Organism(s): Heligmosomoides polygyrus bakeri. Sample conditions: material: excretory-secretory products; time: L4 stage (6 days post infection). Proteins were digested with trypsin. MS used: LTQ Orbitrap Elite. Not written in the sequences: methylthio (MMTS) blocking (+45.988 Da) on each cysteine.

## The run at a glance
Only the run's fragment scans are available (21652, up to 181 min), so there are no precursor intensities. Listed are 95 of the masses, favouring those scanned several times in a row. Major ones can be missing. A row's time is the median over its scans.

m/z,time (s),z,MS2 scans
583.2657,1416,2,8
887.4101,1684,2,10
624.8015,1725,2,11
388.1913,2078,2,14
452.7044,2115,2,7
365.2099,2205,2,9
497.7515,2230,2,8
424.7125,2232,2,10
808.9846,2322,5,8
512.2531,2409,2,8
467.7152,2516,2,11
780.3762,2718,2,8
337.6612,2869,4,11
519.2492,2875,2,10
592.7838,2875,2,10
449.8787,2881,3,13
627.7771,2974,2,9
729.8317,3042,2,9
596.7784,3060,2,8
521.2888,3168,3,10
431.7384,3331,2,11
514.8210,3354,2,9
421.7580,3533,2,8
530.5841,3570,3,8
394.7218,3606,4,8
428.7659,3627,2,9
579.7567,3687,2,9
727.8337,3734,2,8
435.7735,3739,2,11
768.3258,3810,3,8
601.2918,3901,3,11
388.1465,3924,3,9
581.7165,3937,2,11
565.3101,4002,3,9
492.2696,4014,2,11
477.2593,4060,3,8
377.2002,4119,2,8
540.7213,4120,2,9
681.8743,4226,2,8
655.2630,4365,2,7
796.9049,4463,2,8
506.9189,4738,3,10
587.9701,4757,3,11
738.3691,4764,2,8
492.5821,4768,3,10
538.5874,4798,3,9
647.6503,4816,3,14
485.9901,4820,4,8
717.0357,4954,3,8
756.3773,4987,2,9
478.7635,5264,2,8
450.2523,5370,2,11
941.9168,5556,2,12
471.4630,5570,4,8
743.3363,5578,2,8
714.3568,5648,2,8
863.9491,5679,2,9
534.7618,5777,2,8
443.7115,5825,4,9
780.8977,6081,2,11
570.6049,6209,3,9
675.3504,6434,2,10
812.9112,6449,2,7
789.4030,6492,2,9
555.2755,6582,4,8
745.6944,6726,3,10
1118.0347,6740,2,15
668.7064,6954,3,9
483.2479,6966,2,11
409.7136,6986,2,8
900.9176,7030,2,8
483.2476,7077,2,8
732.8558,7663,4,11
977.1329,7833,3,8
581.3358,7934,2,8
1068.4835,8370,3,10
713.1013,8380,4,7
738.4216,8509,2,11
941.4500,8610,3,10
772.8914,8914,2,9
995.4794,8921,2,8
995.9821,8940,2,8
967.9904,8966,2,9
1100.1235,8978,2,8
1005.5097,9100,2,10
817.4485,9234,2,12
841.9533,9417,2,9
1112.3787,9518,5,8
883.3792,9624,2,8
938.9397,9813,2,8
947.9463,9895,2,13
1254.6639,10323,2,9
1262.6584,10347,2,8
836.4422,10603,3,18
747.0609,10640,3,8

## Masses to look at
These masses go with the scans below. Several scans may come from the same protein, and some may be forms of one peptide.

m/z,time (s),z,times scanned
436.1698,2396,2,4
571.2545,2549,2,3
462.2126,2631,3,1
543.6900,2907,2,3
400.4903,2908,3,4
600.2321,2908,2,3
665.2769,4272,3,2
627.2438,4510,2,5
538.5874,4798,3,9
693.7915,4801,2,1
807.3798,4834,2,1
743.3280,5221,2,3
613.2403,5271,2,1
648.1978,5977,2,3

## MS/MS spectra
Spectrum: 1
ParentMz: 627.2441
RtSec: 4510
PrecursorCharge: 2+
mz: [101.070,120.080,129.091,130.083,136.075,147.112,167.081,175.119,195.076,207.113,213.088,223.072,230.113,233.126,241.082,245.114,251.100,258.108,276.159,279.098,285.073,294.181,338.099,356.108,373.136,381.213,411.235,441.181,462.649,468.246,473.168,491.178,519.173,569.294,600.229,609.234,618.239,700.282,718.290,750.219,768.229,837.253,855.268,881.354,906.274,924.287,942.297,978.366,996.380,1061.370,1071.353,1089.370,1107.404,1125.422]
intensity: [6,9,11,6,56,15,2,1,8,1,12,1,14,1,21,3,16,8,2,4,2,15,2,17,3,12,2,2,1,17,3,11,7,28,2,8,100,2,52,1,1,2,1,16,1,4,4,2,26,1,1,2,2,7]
Fragment annotation: 101.070 a1 | 120.080 immonium F | 136.075 immonium Y | 147.112 y1 | 230.113 a2 | 241.082 b2-NH3 | 251.100 int(DY-CO) | 258.108 b2 | 279.098 int(DY) | 294.181 y2 | 356.108 b3-NH3 | 373.136 b3 | 381.213 y3 | 441.181 y7^2 | 468.246 y4 | 519.173 b4-NH3 | 569.294 y5 | 618.239 prec-H2O^2 | 700.282 y6-H2O | 718.290 y6 | 768.229 b6-H2O | 855.268 b7-H2O | 881.354 y7 | 942.297 b8-H2O | 978.366 y8-H2O | 996.380 y8 | 1089.370 b9-H2O | 1107.404 y9-H2O | 1125.422 y9
Candidate peptides:
#1 QEDYCTSSFK (0.99)

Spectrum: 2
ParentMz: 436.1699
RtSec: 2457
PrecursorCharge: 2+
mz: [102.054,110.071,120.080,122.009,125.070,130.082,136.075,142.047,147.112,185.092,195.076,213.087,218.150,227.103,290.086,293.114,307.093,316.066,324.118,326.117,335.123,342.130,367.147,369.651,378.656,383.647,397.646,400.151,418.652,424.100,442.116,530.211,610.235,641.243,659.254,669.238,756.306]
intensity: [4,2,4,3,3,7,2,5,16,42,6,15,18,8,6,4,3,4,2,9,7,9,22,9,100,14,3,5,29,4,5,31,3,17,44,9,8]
Fragment annotation: 102.054 immonium E | 136.075 immonium Y | 147.112 y1 | 185.092 a2 | 195.076 b2-H2O | 213.087 b2 | 218.150 y2 | 227.103 int(PE) | 293.114 int(EY) | 324.118 b3-H2O | 342.130 b3 | 367.147 y3 | 369.651 y6-H2O^2 | 378.656 y6^2 | 530.211 y4 | 641.243 y5-H2O | 659.254 y5 | 756.306 y6
Candidate peptides:
#1 DPEYCAK (0.99)

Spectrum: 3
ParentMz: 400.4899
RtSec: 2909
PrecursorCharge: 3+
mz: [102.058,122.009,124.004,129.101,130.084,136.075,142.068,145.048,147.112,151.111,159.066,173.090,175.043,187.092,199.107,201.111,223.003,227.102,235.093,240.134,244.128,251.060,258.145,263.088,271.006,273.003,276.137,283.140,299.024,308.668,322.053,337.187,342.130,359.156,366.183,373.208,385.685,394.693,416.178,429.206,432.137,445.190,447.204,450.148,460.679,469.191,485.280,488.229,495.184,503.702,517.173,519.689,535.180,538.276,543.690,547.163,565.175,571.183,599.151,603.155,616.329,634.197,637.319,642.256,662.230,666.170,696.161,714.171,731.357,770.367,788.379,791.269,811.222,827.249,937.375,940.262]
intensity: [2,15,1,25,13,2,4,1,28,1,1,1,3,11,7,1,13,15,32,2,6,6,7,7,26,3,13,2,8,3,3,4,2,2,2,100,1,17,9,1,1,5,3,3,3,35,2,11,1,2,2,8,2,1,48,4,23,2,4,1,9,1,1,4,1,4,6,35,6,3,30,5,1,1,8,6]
Fragment annotation: 129.101 y1-H2O | 130.084 y1-NH3 | 147.112 y1 | 199.107 int(PE-CO) | 227.102 int(PE) | 235.093 a2 | 244.128 int(DK) | 258.145 y2-H2O | 263.088 b2 | 308.668 y5^2 | 322.053 int(CGD) | 342.130 int(DPE) | 359.156 int(DKD) | 366.183 y6^2 | 373.208 y3 | 385.685 y7-H2O^2 | 394.693 y7^2 | 416.178 int(GDKD) | 450.148 int(CGDK) | 460.679 y8-NH3^2 | 469.191 y8^2 | 535.180 y9-NH3^2 | 543.690 y9^2 | 616.329 y5 | 731.357 y6 | 770.367 y7-H2O | 788.379 y7 | 827.249 b7 | 937.375 y8
Candidate peptides:
#1 LCCGDKDPEK (0.99)

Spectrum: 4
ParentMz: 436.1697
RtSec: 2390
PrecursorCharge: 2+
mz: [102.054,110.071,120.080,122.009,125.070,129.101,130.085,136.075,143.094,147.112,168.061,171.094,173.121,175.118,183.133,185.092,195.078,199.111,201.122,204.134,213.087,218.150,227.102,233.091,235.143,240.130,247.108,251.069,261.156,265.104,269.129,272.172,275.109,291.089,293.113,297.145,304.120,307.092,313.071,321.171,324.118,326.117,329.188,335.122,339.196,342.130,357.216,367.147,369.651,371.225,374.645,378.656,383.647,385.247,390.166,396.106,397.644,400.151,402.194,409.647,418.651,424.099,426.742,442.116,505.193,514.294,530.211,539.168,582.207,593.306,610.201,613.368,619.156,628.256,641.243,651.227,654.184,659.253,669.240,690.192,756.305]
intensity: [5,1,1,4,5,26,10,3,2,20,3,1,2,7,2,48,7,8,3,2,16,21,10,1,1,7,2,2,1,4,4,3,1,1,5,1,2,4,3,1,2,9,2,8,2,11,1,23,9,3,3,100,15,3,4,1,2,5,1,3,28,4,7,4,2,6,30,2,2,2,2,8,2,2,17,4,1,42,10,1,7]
Same precursor as scan 2. Shared peaks include scan 2's b3, y1, y2, y3, y4, y5, y6 and y6^2.
Fragment annotation: 102.054 immonium E | 129.101 y1-H2O | 130.085 y1-NH3 | 136.075 immonium Y | 147.112 y1 | 185.092 a2 | 195.078 b2-H2O | 201.122 y2-NH3 | 213.087 b2 | 218.150 y2 | 227.102 int(PE) | 293.113 int(EY) | 324.118 b3-H2O | 342.130 b3 | 367.147 y3 | 369.651 y6-H2O^2 | 378.656 y6^2 | 390.166 int(PEY) | 505.193 b4 | 530.211 y4 | 610.201 int(PEYCA) | 641.243 y5-H2O | 654.184 b5 | 659.253 y5 | 756.305 y6
Candidate peptides:
#1 DPEYCAK (0.99)

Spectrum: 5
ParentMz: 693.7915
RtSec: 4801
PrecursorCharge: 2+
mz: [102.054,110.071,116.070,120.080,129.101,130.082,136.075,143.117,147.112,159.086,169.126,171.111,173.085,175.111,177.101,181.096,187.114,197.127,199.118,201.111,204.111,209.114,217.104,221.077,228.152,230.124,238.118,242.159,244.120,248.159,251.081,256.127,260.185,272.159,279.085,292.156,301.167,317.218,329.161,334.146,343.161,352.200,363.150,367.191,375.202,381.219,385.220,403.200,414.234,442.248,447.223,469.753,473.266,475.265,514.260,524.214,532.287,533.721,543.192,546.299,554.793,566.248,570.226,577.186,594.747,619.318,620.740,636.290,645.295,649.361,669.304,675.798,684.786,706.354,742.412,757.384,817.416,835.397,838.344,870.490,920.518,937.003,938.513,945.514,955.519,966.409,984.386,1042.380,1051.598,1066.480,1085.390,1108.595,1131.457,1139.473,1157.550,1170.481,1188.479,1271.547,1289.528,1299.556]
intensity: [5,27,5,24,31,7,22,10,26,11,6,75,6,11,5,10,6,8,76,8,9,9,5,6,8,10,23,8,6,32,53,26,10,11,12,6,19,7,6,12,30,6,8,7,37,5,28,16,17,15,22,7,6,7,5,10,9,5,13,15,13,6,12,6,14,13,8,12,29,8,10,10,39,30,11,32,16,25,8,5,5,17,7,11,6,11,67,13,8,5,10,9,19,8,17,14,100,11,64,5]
Fragment annotation: 102.054 immonium E | 110.071 immonium H | 120.080 immonium F | 129.101 y1-H2O | 147.112 y1 | 171.111 a2 | 181.096 b2-H2O | 238.118 b3-H2O | 248.159 y2 | 256.127 b3 | 375.202 a4 | 385.220 y3 | 403.200 b4 | 532.287 y4 | 570.226 b10^2 | 594.747 y10^2 | 619.318 y5 | 620.740 b11^2 | 684.786 prec-H2O^2 | 706.354 y6 | 835.397 y7 | 984.386 y8 | 1131.457 y9 | 1170.481 y10-H2O | 1188.479 y10 | 1289.528 y11
Candidate peptides:
#1 PTGFCESSFHTK (0.99)

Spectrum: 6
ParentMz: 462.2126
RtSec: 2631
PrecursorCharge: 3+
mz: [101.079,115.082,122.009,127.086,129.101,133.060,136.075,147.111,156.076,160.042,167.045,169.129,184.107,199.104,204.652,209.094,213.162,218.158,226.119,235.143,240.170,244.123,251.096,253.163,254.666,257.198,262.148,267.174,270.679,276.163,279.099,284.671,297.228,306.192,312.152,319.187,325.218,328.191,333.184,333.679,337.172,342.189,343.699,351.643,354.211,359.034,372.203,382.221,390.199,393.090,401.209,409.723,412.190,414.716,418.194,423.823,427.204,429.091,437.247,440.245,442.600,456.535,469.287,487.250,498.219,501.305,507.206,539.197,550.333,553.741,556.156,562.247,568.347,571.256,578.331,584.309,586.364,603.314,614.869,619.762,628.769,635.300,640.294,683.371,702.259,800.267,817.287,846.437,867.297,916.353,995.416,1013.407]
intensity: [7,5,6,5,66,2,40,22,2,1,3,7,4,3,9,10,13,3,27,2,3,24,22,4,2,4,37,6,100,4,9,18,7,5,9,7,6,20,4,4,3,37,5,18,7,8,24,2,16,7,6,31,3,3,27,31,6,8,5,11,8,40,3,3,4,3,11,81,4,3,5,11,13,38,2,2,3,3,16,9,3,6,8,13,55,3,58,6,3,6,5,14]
Fragment annotation: 129.101 y1-H2O | 136.075 immonium Y | 147.111 y1 | 226.119 b2-H2O | 235.143 b4^2 | 257.198 int(KK) | 276.163 b5-NH3^2 | 279.099 int(DY) | 284.671 b5^2 | 312.152 int(PVD) | 333.184 b6-H2O^2 | 333.679 b6-NH3^2 | 342.189 b6^2 | 354.211 b3-H2O | 390.199 y3 | 393.090 int(CQD) | 414.716 b7-H2O^2 | 456.535 prec-NH3^3 | 498.219 b8^2 | 507.206 y8^2 | 539.197 y4 | 550.333 b5-H2O | 553.741 b9-NH3^2 | 556.156 int(DYCQ) | 562.247 b9^2 | 568.347 b5 | 571.256 y9^2 | 619.762 b10^2 | 635.300 y10^2 | 683.371 b6 | 702.259 y5 | 800.267 y6-NH3 | 817.287 y6 | 846.437 b7 | 916.353 y7 | 995.416 b8 | 1013.407 y8
Candidate peptides:
#1 DKKPVDYCQDK (0.99)

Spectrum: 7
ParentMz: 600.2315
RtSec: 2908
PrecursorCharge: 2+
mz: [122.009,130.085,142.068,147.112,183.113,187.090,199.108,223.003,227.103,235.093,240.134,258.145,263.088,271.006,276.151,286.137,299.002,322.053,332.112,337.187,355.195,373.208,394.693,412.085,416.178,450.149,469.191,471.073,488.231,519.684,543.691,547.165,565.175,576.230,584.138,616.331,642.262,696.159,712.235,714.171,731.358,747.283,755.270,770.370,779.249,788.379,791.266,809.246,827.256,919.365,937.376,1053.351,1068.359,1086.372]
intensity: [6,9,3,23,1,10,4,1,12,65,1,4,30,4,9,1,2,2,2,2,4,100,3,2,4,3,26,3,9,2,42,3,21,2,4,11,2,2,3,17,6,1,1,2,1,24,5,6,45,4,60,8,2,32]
Same neutral mass as scan 3, at another charge and at about the same time. Shared peaks include that scan's y3, y5, y6, y7, y7^2, y8, y8^2 and y9^2.
Fragment annotation: 130.085 y1-NH3 | 147.112 y1 | 199.108 int(PE-CO) | 227.103 int(PE) | 235.093 a2 | 258.145 y2-H2O | 263.088 b2 | 271.006 int(CC-CO) | 299.002 int(CC) | 322.053 int(CGD) | 355.195 y3-H2O | 373.208 y3 | 394.693 y7^2 | 412.085 b3 | 416.178 int(GDKD) | 450.149 int(CGDK) | 469.191 y8^2 | 488.231 y4 | 543.691 y9^2 | 584.138 b5 | 616.331 y5 | 712.235 b6 | 731.358 y6 | 770.370 y7-H2O | 788.379 y7 | 809.246 b7-H2O | 827.256 b7 | 919.365 y8-H2O | 937.376 y8 | 1053.351 b9 | 1068.359 y9-H2O | 1086.372 y9
Candidate peptides:
#1 LCCGDKDPEK (0.99)

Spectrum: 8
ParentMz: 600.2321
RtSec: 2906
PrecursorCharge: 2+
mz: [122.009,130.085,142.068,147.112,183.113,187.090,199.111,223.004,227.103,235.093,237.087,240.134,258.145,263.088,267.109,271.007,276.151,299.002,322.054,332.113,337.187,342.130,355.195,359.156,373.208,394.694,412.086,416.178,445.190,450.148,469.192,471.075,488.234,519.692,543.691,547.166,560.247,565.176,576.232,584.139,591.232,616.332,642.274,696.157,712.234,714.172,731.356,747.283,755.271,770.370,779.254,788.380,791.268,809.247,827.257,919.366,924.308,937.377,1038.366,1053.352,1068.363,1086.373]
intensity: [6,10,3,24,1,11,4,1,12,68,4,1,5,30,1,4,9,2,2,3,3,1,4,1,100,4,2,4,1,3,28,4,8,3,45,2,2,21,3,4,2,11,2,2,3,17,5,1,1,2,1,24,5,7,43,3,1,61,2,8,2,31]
The same precursor as scan 7 and at about the same time. The peaks in common include that scan's y5, y6, y7, y7^2, y8, y8^2, y9 and y9^2.
Fragment annotation: 130.085 y1-NH3 | 147.112 y1 | 227.103 int(PE) | 235.093 a2 | 258.145 y2-H2O | 263.088 b2 | 271.007 int(CC-CO) | 299.002 int(CC) | 322.054 int(CGD) | 342.130 int(DPE) | 355.195 y3-H2O | 359.156 int(DKD) | 373.208 y3 | 394.694 y7^2 | 412.086 b3 | 416.178 int(GDKD) | 450.148 int(CGDK) | 469.192 y8^2 | 488.234 y4 | 543.691 y9^2 | 584.139 b5 | 591.232 prec-H2O^2 | 616.332 y5 | 712.234 b6 | 731.356 y6 | 770.370 y7-H2O | 788.380 y7 | 809.247 b7-H2O | 827.257 b7 | 919.366 y8-H2O | 924.308 b8 | 937.377 y8 | 1053.352 b9 | 1068.363 y9-H2O | 1086.373 y9
Candidate peptides:
#1 LCCGDKDPEK (0.99)

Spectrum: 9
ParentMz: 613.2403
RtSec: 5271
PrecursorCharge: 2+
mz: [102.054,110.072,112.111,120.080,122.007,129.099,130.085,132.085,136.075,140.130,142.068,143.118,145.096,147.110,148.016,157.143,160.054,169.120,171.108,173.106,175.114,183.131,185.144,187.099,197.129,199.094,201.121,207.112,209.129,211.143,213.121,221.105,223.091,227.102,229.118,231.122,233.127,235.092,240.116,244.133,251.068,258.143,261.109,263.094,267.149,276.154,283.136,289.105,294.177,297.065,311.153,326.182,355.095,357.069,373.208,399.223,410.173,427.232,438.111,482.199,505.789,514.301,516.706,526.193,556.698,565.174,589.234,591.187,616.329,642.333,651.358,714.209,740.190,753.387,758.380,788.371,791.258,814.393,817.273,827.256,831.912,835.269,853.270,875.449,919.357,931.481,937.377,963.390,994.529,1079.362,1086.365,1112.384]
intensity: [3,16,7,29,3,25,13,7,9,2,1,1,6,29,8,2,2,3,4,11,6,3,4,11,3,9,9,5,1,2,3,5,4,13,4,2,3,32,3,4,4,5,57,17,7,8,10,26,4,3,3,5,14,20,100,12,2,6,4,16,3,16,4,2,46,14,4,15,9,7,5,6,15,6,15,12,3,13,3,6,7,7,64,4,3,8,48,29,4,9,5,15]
Fragment annotation: nothing assigned
Candidate peptides: no confident match

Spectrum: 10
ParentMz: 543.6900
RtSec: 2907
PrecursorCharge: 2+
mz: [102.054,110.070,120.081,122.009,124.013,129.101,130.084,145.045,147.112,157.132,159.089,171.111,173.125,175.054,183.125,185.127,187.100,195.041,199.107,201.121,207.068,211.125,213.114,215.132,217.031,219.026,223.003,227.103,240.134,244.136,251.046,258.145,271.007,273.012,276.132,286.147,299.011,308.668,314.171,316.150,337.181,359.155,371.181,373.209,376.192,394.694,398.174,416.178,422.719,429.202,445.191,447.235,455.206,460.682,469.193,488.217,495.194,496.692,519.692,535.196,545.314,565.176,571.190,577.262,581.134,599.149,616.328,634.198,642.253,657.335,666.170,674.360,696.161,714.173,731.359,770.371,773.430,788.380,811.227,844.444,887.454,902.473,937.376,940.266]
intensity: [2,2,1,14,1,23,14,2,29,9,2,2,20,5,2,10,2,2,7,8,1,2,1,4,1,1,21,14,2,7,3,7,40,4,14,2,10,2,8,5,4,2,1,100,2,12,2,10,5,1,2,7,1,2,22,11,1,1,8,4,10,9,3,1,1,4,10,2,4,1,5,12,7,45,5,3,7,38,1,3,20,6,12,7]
Compared with scan 3, this peptide measures about 113.08 Da lighter. Shared peaks include scan 3's y3, y5, y5^2, y6, y7, y7^2, y8 and y8^2. Moved by the same mass: scan 3's b7 to 714.173 (b6 here).
Fragment annotation: 102.054 immonium E | 122.009 a1 | 129.101 y1-H2O | 130.084 y1-NH3 | 147.112 y1 | 199.107 int(PE-CO) | 227.103 int(PE) | 258.145 y2-H2O | 271.007 a2 | 308.668 y5^2 | 359.155 int(DKD) | 373.209 y3 | 394.694 y7^2 | 416.178 int(GDKD) | 460.682 y8-NH3^2 | 469.193 y8^2 | 581.134 b5-H2O | 599.149 b5 | 616.328 y5 | 696.161 b6-H2O | 714.173 b6 | 731.359 y6 | 770.371 y7-H2O | 788.380 y7 | 811.227 b7 | 937.376 y8 | 940.266 b8
Candidate peptides:
#1 CCGDKDPEK (0.99)

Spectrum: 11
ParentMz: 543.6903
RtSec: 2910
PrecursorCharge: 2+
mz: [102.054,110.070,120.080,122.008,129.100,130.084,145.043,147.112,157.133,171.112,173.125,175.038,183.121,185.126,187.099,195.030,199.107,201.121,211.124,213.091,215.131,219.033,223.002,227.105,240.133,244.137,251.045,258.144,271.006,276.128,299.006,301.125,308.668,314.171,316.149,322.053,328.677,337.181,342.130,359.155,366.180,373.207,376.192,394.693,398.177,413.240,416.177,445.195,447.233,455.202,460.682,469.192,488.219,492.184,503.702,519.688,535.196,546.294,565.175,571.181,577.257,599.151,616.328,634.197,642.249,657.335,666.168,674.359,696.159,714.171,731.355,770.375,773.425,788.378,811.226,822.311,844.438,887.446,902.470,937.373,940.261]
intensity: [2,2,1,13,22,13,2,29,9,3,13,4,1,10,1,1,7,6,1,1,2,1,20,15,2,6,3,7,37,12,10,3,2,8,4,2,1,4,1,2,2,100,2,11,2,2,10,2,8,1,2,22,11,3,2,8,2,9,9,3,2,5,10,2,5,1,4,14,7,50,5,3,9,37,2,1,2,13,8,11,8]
Same precursor as scan 10 and at about the same time. Recurring here: that scan's y3, y5, y5^2, y6, y7, y7^2, y8 and y8^2.
Fragment annotation: 102.054 immonium E | 122.008 a1 | 129.100 y1-H2O | 130.084 y1-NH3 | 147.112 y1 | 258.144 y2-H2O | 271.006 a2 | 299.006 b2 | 308.668 y5^2 | 322.053 int(CGD) | 342.130 int(DPE) | 359.155 int(DKD) | 366.180 y6^2 | 373.207 y3 | 394.693 y7^2 | 416.177 int(GDKD) | 460.682 y8-NH3^2 | 469.192 y8^2 | 599.151 b5 | 616.328 y5 | 696.159 b6-H2O | 714.171 b6 | 731.355 y6 | 770.375 y7-H2O | 788.378 y7 | 811.226 b7 | 937.373 y8 | 940.261 b8
Candidate peptides:
#1 CCGDKDPEK (0.99)

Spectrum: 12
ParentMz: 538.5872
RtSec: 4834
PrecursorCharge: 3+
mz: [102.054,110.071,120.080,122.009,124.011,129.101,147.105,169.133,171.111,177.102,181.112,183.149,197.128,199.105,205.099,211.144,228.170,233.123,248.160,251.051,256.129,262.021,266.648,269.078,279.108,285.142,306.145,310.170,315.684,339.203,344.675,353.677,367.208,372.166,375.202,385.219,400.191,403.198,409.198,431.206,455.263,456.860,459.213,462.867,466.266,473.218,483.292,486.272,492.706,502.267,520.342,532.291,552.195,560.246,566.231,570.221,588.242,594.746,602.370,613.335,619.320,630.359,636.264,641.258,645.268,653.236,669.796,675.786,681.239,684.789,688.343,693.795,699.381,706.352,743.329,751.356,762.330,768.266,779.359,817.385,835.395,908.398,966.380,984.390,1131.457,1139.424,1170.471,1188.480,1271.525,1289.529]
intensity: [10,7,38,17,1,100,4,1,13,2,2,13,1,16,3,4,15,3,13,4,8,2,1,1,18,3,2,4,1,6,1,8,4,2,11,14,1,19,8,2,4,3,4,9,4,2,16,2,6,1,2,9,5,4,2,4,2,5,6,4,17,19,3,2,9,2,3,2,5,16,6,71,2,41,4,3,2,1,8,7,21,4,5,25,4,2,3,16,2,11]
Compared with scan 5, this peptide measures about 227.17 Da heavier. Recurring here: that scan's y5, y6, y7, y8, y9, y10, y10^2 and y11. Moved by the same mass: that scan's b3 to 483.292 (b5 here), b4 to 630.359 (b6 here).
Fragment annotation: 102.054 immonium E | 110.071 immonium H | 120.080 immonium F | 129.101 y1-H2O | 169.133 int(VP-CO) | 177.102 int(GF-CO) | 197.128 int(VP) | 205.099 int(GF) | 211.144 b2-NH3 | 228.170 b2 | 248.160 y2 | 256.129 int(PTG) | 266.648 y4^2 | 306.145 int(TGF) | 315.684 b6^2 | 344.675 y6-H2O^2 | 353.677 y6^2 | 367.208 y3-H2O | 372.166 int(SFH) | 385.219 y3 | 403.198 int(PTGF) | 409.198 y7-H2O^2 | 462.867 y12^3 | 466.266 b5-NH3 | 483.292 b5 | 532.291 y4 | 552.195 int(PTGFC) | 566.231 y9^2 | 594.746 y10^2 | 602.370 a6 | 613.335 b6-NH3 | 619.320 y5 | 630.359 b6 | 636.264 y11-H2O^2 | 645.268 y11^2 | 681.239 int(PTGFCE) | 684.789 y12-H2O^2 | 688.343 y6-H2O | 693.795 y12^2 | 706.352 y6 | 743.329 y13^2 | 762.330 b7-NH3 | 779.359 b7 | 817.385 y7-H2O | 835.395 y7 | 908.398 b8 | 966.380 y8-H2O | 984.390 y8 | 1131.457 y9 | 1170.471 y10-H2O | 1188.480 y10 | 1271.525 y11-H2O | 1289.529 y11
Candidate peptides:
#1 KVPTGFCESSFHTK (0.99)

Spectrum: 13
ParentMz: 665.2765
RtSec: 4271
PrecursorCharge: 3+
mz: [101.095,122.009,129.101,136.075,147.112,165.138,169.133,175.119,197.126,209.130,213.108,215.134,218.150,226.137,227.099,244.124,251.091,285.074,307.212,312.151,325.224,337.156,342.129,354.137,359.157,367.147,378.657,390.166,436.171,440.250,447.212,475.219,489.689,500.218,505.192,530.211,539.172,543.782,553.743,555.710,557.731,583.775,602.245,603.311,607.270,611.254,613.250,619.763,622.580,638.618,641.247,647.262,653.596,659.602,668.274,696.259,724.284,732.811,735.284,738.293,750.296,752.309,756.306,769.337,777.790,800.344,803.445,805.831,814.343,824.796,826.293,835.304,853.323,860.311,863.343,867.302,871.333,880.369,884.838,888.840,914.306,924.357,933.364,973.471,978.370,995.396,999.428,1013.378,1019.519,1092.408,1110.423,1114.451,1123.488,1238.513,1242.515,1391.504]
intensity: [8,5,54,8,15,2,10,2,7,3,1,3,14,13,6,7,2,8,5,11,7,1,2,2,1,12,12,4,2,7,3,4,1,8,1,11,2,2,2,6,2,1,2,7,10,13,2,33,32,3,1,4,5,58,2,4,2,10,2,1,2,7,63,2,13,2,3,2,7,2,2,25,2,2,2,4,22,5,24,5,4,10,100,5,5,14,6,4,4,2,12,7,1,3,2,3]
Relative to scan 2, this peptide measures about 1122.48 Da heavier. Recurring here: scan 2's y1, y2, y3, y4, y6 and y6^2.
Fragment annotation: 129.101 y1-H2O | 136.075 immonium Y | 147.112 y1 | 209.130 b2-NH3 | 218.150 y2 | 307.212 b3-H2O | 325.224 b3 | 342.129 int(DPE) | 359.157 int(DKD) | 367.147 y3 | 378.657 y6^2 | 390.166 int(PEY) | 436.171 y7^2 | 440.250 b4 | 475.219 int(PVDY) | 489.689 b8-NH3^2 | 500.218 y8^2 | 505.192 int(DPEY) | 530.211 y4 | 557.731 y9^2 | 603.311 b5 | 611.254 b10-NH3^2 | 613.250 y10-NH3^2 | 619.763 b10^2 | 622.580 y15^3 | 641.247 y5-H2O | 659.602 prec-NH3^3 | 696.259 y11^2 | 732.811 b12^2 | 735.284 b6-NH3 | 738.293 y6-H2O | 752.309 b6 | 756.306 y6 | 777.790 y12^2 | 805.831 b13-NH3^2 | 814.343 b13^2 | 826.293 y13-H2O^2 | 835.304 y13^2 | 853.323 y7-H2O | 863.343 b7-NH3 | 871.333 y7 | 880.369 b7 | 884.838 y14^2 | 888.840 b14^2 | 924.357 b15^2 | 933.364 y15^2 | 978.370 b8-NH3 | 995.396 b8 | 999.428 y8 | 1114.451 y9 | 1123.488 b9 | 1238.513 b10 | 1242.515 y10 | 1391.504 y11
Candidate peptides:
#1 KPVDYCQDKDPEYCAK (0.99)

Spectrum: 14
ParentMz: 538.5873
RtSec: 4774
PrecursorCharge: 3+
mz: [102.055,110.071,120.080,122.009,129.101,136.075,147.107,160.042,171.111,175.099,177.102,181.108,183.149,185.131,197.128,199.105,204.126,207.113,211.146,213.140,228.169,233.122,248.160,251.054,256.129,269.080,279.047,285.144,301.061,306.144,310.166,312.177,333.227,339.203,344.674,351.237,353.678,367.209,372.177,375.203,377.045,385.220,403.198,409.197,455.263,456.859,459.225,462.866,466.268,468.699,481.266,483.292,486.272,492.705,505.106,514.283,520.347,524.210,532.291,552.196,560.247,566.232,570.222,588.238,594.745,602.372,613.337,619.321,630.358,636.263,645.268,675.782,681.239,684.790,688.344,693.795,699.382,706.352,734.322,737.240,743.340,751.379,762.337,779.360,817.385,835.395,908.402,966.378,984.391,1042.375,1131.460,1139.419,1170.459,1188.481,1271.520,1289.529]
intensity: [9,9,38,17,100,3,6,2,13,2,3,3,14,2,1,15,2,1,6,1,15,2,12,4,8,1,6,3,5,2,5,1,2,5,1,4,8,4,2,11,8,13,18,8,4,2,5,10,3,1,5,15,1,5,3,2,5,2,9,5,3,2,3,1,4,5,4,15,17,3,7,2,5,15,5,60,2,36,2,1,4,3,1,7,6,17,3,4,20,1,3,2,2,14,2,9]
Same precursor as scan 12. The peaks in common include that scan's y9, y9^2, y10, y10^2, y11, y11^2, y12^2 and y12^3.
Fragment annotation: 102.055 immonium E | 110.071 immonium H | 120.080 immonium F | 129.101 y1-H2O | 197.128 int(VP) | 211.146 b2-NH3 | 228.169 b2 | 248.160 y2 | 251.054 int(CE-CO) | 256.129 int(PTG) | 279.047 int(CE) | 306.144 int(TGF) | 310.166 y5^2 | 344.674 y6-H2O^2 | 353.678 y6^2 | 367.209 y3-H2O | 385.220 y3 | 403.198 int(PTGF) | 409.197 y7-H2O^2 | 462.866 y12^3 | 466.268 b5-NH3 | 483.292 b5 | 492.705 y8^2 | 532.291 y4 | 552.196 int(PTGFC) | 566.232 y9^2 | 594.745 y10^2 | 613.337 b6-NH3 | 619.321 y5 | 630.358 b6 | 636.263 y11-H2O^2 | 645.268 y11^2 | 681.239 int(PTGFCE) | 684.790 y12-H2O^2 | 688.344 y6-H2O | 693.795 y12^2 | 706.352 y6 | 734.322 b13^2 | 762.337 b7-NH3 | 779.360 b7 | 817.385 y7-H2O | 835.395 y7 | 908.402 b8 | 966.378 y8-H2O | 984.391 y8 | 1131.460 y9 | 1188.481 y10 | 1271.520 y11-H2O | 1289.529 y11
Candidate peptides:
#1 KVPTGFCESSFHTK (0.99)

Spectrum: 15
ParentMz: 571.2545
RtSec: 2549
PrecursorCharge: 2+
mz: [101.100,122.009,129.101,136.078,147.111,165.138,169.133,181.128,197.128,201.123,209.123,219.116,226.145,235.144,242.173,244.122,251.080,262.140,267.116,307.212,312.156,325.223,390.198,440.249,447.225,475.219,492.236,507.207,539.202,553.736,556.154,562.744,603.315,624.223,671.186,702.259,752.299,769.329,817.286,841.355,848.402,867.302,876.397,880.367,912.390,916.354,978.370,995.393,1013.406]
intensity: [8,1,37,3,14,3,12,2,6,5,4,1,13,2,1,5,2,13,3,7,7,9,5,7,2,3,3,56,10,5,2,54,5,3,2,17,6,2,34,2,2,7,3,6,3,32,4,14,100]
Relative to scan 6, the neutral mass is about 243.12 Da lighter. The peaks in common include that scan's y1, y3, y5, y6, y7, y8 and y8^2. Moved by the same mass: scan 6's b5 to 325.223 (b3 here), b6 to 440.249 (b4 here), b7 to 603.315 (b5 here).
Fragment annotation: 129.101 y1-H2O | 136.078 immonium Y | 147.111 y1 | 169.133 int(PV-CO) | 197.128 int(PV) | 262.140 y2 | 307.212 b3-H2O | 312.156 int(PVD) | 325.223 b3 | 390.198 y3 | 440.249 b4 | 475.219 int(PVDY) | 507.207 y8^2 | 556.154 int(DYCQ) | 562.744 prec-NH3^2 | 603.315 b5 | 702.259 y5 | 817.286 y6 | 880.367 b7 | 916.354 y7 | 978.370 b8-NH3 | 995.393 b8 | 1013.406 y8
Candidate peptides:
#1 KPVDYCQDK (0.99)

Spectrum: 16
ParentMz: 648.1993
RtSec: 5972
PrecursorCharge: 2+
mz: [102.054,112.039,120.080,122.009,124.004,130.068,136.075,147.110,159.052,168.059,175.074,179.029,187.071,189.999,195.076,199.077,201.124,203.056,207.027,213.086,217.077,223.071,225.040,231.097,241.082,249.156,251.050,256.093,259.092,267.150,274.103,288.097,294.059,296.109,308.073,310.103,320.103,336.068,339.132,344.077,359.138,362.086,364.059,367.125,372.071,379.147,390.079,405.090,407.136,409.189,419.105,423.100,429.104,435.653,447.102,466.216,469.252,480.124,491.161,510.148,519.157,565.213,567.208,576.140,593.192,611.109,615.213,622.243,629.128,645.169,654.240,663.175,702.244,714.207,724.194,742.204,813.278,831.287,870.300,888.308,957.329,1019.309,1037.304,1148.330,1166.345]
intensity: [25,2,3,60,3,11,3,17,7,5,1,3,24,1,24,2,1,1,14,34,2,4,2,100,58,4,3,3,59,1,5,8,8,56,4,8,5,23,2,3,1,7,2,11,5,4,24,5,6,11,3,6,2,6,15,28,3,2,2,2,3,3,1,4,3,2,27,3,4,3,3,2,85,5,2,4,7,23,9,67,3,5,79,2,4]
Fragment annotation: 102.054 a1 | 147.110 y1 | 179.029 int(CG-CO) | 187.071 int(GE) | 207.027 int(CG) | 231.097 a2 | 241.082 b2-H2O | 256.093 int(GES-H2O) | 259.092 b2 | 274.103 int(GES) | 294.059 int(SCG) | 296.109 y2 | 336.068 int(ECG) | 390.079 b3-H2O | 409.189 y3 | 423.100 int(CGES) | 435.653 y8-H2O^2 | 447.102 b4-H2O | 466.216 y4 | 510.148 y9-H2O^2 | 519.157 y9^2 | 576.140 b5-H2O | 615.213 y5 | 663.175 b6-H2O | 702.244 y6 | 813.278 y7-H2O | 831.287 y7 | 870.300 y8-H2O | 888.308 y8 | 1037.304 y9 | 1148.330 y10-H2O | 1166.345 y10
Candidate peptides:
#1 EECGESCGLCK (0.99)

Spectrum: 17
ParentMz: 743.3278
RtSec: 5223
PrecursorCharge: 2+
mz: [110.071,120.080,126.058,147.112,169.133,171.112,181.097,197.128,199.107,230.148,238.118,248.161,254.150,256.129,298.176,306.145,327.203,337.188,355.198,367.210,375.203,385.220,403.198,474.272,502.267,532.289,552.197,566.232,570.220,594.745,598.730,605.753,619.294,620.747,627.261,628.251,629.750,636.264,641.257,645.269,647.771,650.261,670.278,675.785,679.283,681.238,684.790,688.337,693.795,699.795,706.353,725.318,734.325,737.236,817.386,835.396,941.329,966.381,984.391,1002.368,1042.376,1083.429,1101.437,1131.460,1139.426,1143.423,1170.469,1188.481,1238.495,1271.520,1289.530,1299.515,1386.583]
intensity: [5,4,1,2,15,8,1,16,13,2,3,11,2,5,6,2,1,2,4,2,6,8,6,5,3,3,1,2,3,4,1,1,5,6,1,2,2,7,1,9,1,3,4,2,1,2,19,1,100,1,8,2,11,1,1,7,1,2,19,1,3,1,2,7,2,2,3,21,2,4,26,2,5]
Against scan 5, the neutral mass is about 99.07 Da heavier. Recurring here: that scan's y4, y6, y7, y8, y9, y10, y10^2 and y11. Moved by the same mass, divided by the ion's charge: scan 5's b3 to 355.198 (b4 here), b4 to 502.267 (b5 here), b11^2 to 670.278 (b12^2 here).
Fragment annotation: 110.071 immonium H | 120.080 immonium F | 147.112 y1 | 169.133 a2 | 171.112 int(PT-CO) | 181.097 int(PT-H2O) | 197.128 b2 | 199.107 int(PT) | 230.148 y2-H2O | 238.118 int(PTG-H2O) | 248.161 y2 | 256.129 int(PTG) | 298.176 b3 | 306.145 int(TGF) | 327.203 a4 | 337.188 b4-H2O | 355.198 b4 | 367.210 y3-H2O | 385.220 y3 | 403.198 int(PTGF) | 474.272 a5 | 502.267 b5 | 532.289 y4 | 552.197 int(PTGFC) | 566.232 y9^2 | 594.745 y10^2 | 636.264 y11-H2O^2 | 645.269 y11^2 | 670.278 b12^2 | 681.238 int(PTGFCE) | 684.790 y12-H2O^2 | 688.337 y6-H2O | 693.795 y12^2 | 706.353 y6 | 734.325 prec-H2O^2 | 817.386 y7-H2O | 835.396 y7 | 966.381 y8-H2O | 984.391 y8 | 1083.429 b10-H2O | 1101.437 b10 | 1131.460 y9 | 1170.469 y10-H2O | 1188.481 y10 | 1238.495 b11 | 1271.520 y11-H2O | 1289.530 y11 | 1386.583 y12
Candidate peptides:
#1 VPTGFCESSFHTK (0.99)

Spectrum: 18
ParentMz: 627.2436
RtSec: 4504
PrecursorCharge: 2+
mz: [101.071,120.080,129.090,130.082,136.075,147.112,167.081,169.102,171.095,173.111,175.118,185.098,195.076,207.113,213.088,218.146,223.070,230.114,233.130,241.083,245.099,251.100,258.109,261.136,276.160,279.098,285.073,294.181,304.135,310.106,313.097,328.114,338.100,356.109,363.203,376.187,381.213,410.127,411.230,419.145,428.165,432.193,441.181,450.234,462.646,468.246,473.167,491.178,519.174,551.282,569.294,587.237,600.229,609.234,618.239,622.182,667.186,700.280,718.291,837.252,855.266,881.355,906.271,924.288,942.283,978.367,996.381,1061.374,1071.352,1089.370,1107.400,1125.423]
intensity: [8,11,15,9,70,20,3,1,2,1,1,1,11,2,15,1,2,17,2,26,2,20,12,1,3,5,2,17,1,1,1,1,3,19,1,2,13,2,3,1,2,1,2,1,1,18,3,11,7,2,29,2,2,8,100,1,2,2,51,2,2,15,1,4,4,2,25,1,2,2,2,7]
The same precursor as scan 1 and at about the same time. Recurring here: that scan's y3, y4, y5, y6, y7, y7^2, y8 and y9.
Fragment annotation: 101.071 a1 | 120.080 immonium F | 136.075 immonium Y | 147.112 y1 | 230.114 a2 | 241.083 b2-NH3 | 258.109 b2 | 279.098 int(DY) | 294.181 y2 | 356.109 b3-NH3 | 363.203 y3-H2O | 381.213 y3 | 441.181 y7^2 | 450.234 y4-H2O | 468.246 y4 | 519.174 b4-NH3 | 551.282 y5-H2O | 569.294 y5 | 618.239 prec-H2O^2 | 667.186 b5-H2O | 700.280 y6-H2O | 718.291 y6 | 855.266 b7-H2O | 881.355 y7 | 978.367 y8-H2O | 996.381 y8 | 1089.370 b9-H2O | 1125.423 y9
Candidate peptides:
#1 QEDYCTSSFK (0.99)

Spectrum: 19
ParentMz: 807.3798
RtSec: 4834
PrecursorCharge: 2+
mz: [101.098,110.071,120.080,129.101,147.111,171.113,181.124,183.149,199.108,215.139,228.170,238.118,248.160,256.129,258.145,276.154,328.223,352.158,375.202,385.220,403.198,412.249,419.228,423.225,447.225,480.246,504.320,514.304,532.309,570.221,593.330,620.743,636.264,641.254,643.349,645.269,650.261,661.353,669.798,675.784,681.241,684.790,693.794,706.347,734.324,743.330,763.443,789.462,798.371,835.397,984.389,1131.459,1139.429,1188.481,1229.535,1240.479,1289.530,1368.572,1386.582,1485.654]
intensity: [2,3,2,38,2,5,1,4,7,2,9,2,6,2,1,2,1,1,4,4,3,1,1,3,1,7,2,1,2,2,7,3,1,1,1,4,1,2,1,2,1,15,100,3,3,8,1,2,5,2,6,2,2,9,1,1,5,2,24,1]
The same neutral mass as scan 14, at another charge. The peaks in common include that scan's y6, y7, y8, y9, y10, y11, y11^2 and y12^2.
Fragment annotation: 110.071 immonium H | 120.080 immonium F | 129.101 y1-H2O | 147.111 y1 | 171.113 int(PT-CO) | 199.108 int(PT) | 228.170 b2 | 238.118 int(PTG-H2O) | 248.160 y2 | 256.129 int(PTG) | 385.220 y3 | 403.198 int(PTGF) | 636.264 y11-H2O^2 | 645.269 y11^2 | 681.241 int(PTGFCE) | 684.790 y12-H2O^2 | 693.794 y12^2 | 706.347 y6 | 734.324 b13^2 | 743.330 y13^2 | 798.371 prec-H2O^2 | 835.397 y7 | 984.389 y8 | 1131.459 y9 | 1188.481 y10 | 1229.535 b11 | 1289.530 y11 | 1368.572 y12-H2O | 1386.582 y12 | 1485.654 y13
Candidate peptides:
#1 KVPTGFCESSFHTK (0.99)

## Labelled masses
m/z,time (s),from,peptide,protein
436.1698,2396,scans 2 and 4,DPEYCAK,ShKT domain-containing protein (A0A183GSK1)
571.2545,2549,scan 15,KPVDYCQDK,ShKT domain-containing protein (A0A183GSK1)
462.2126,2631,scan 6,DKKPVDYCQDK,ShKT domain-containing protein (A0A183GSK1)
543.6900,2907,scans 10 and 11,CCGDKDPEK,ShKT domain-containing protein (A0A183GSK1)
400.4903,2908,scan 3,LCCGDKDPEK,ShKT domain-containing protein (A0A183GSK1)
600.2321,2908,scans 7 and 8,LCCGDKDPEK,ShKT domain-containing protein (A0A183GSK1)
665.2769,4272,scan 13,KPVDYCQDKDPEYCAK,ShKT domain-containing protein (A0A183GSK1)
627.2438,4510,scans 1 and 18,QEDYCTSSFK,ShKT domain-containing protein (A0A183GSK1)
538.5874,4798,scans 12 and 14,KVPTGFCESSFHTK,ShKT domain-containing protein (A0A183GSK1)
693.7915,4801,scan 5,PTGFCESSFHTK,ShKT domain-containing protein (A0A183GSK1)
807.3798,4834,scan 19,KVPTGFCESSFHTK,ShKT domain-containing protein (A0A183GSK1)
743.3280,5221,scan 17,VPTGFCESSFHTK,ShKT domain-containing protein (A0A183GSK1)
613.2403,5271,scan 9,not assigned,-
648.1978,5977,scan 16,EECGESCGLCK,ShKT domain-containing protein (A0A183GSK1)

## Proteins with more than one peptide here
- Scans 1, 2, 3, 4, 5, 6, 7, 8, 10, 11, 12, 13, 14, 15, 16, 17, 18 and 19: 11 peptides of ShKT domain-containing protein (HPBE_LOCUS25670, A0A183GSK1). These scans cover residues 23-54, 67-76, 83-92 and 99-109 of its 131 residues.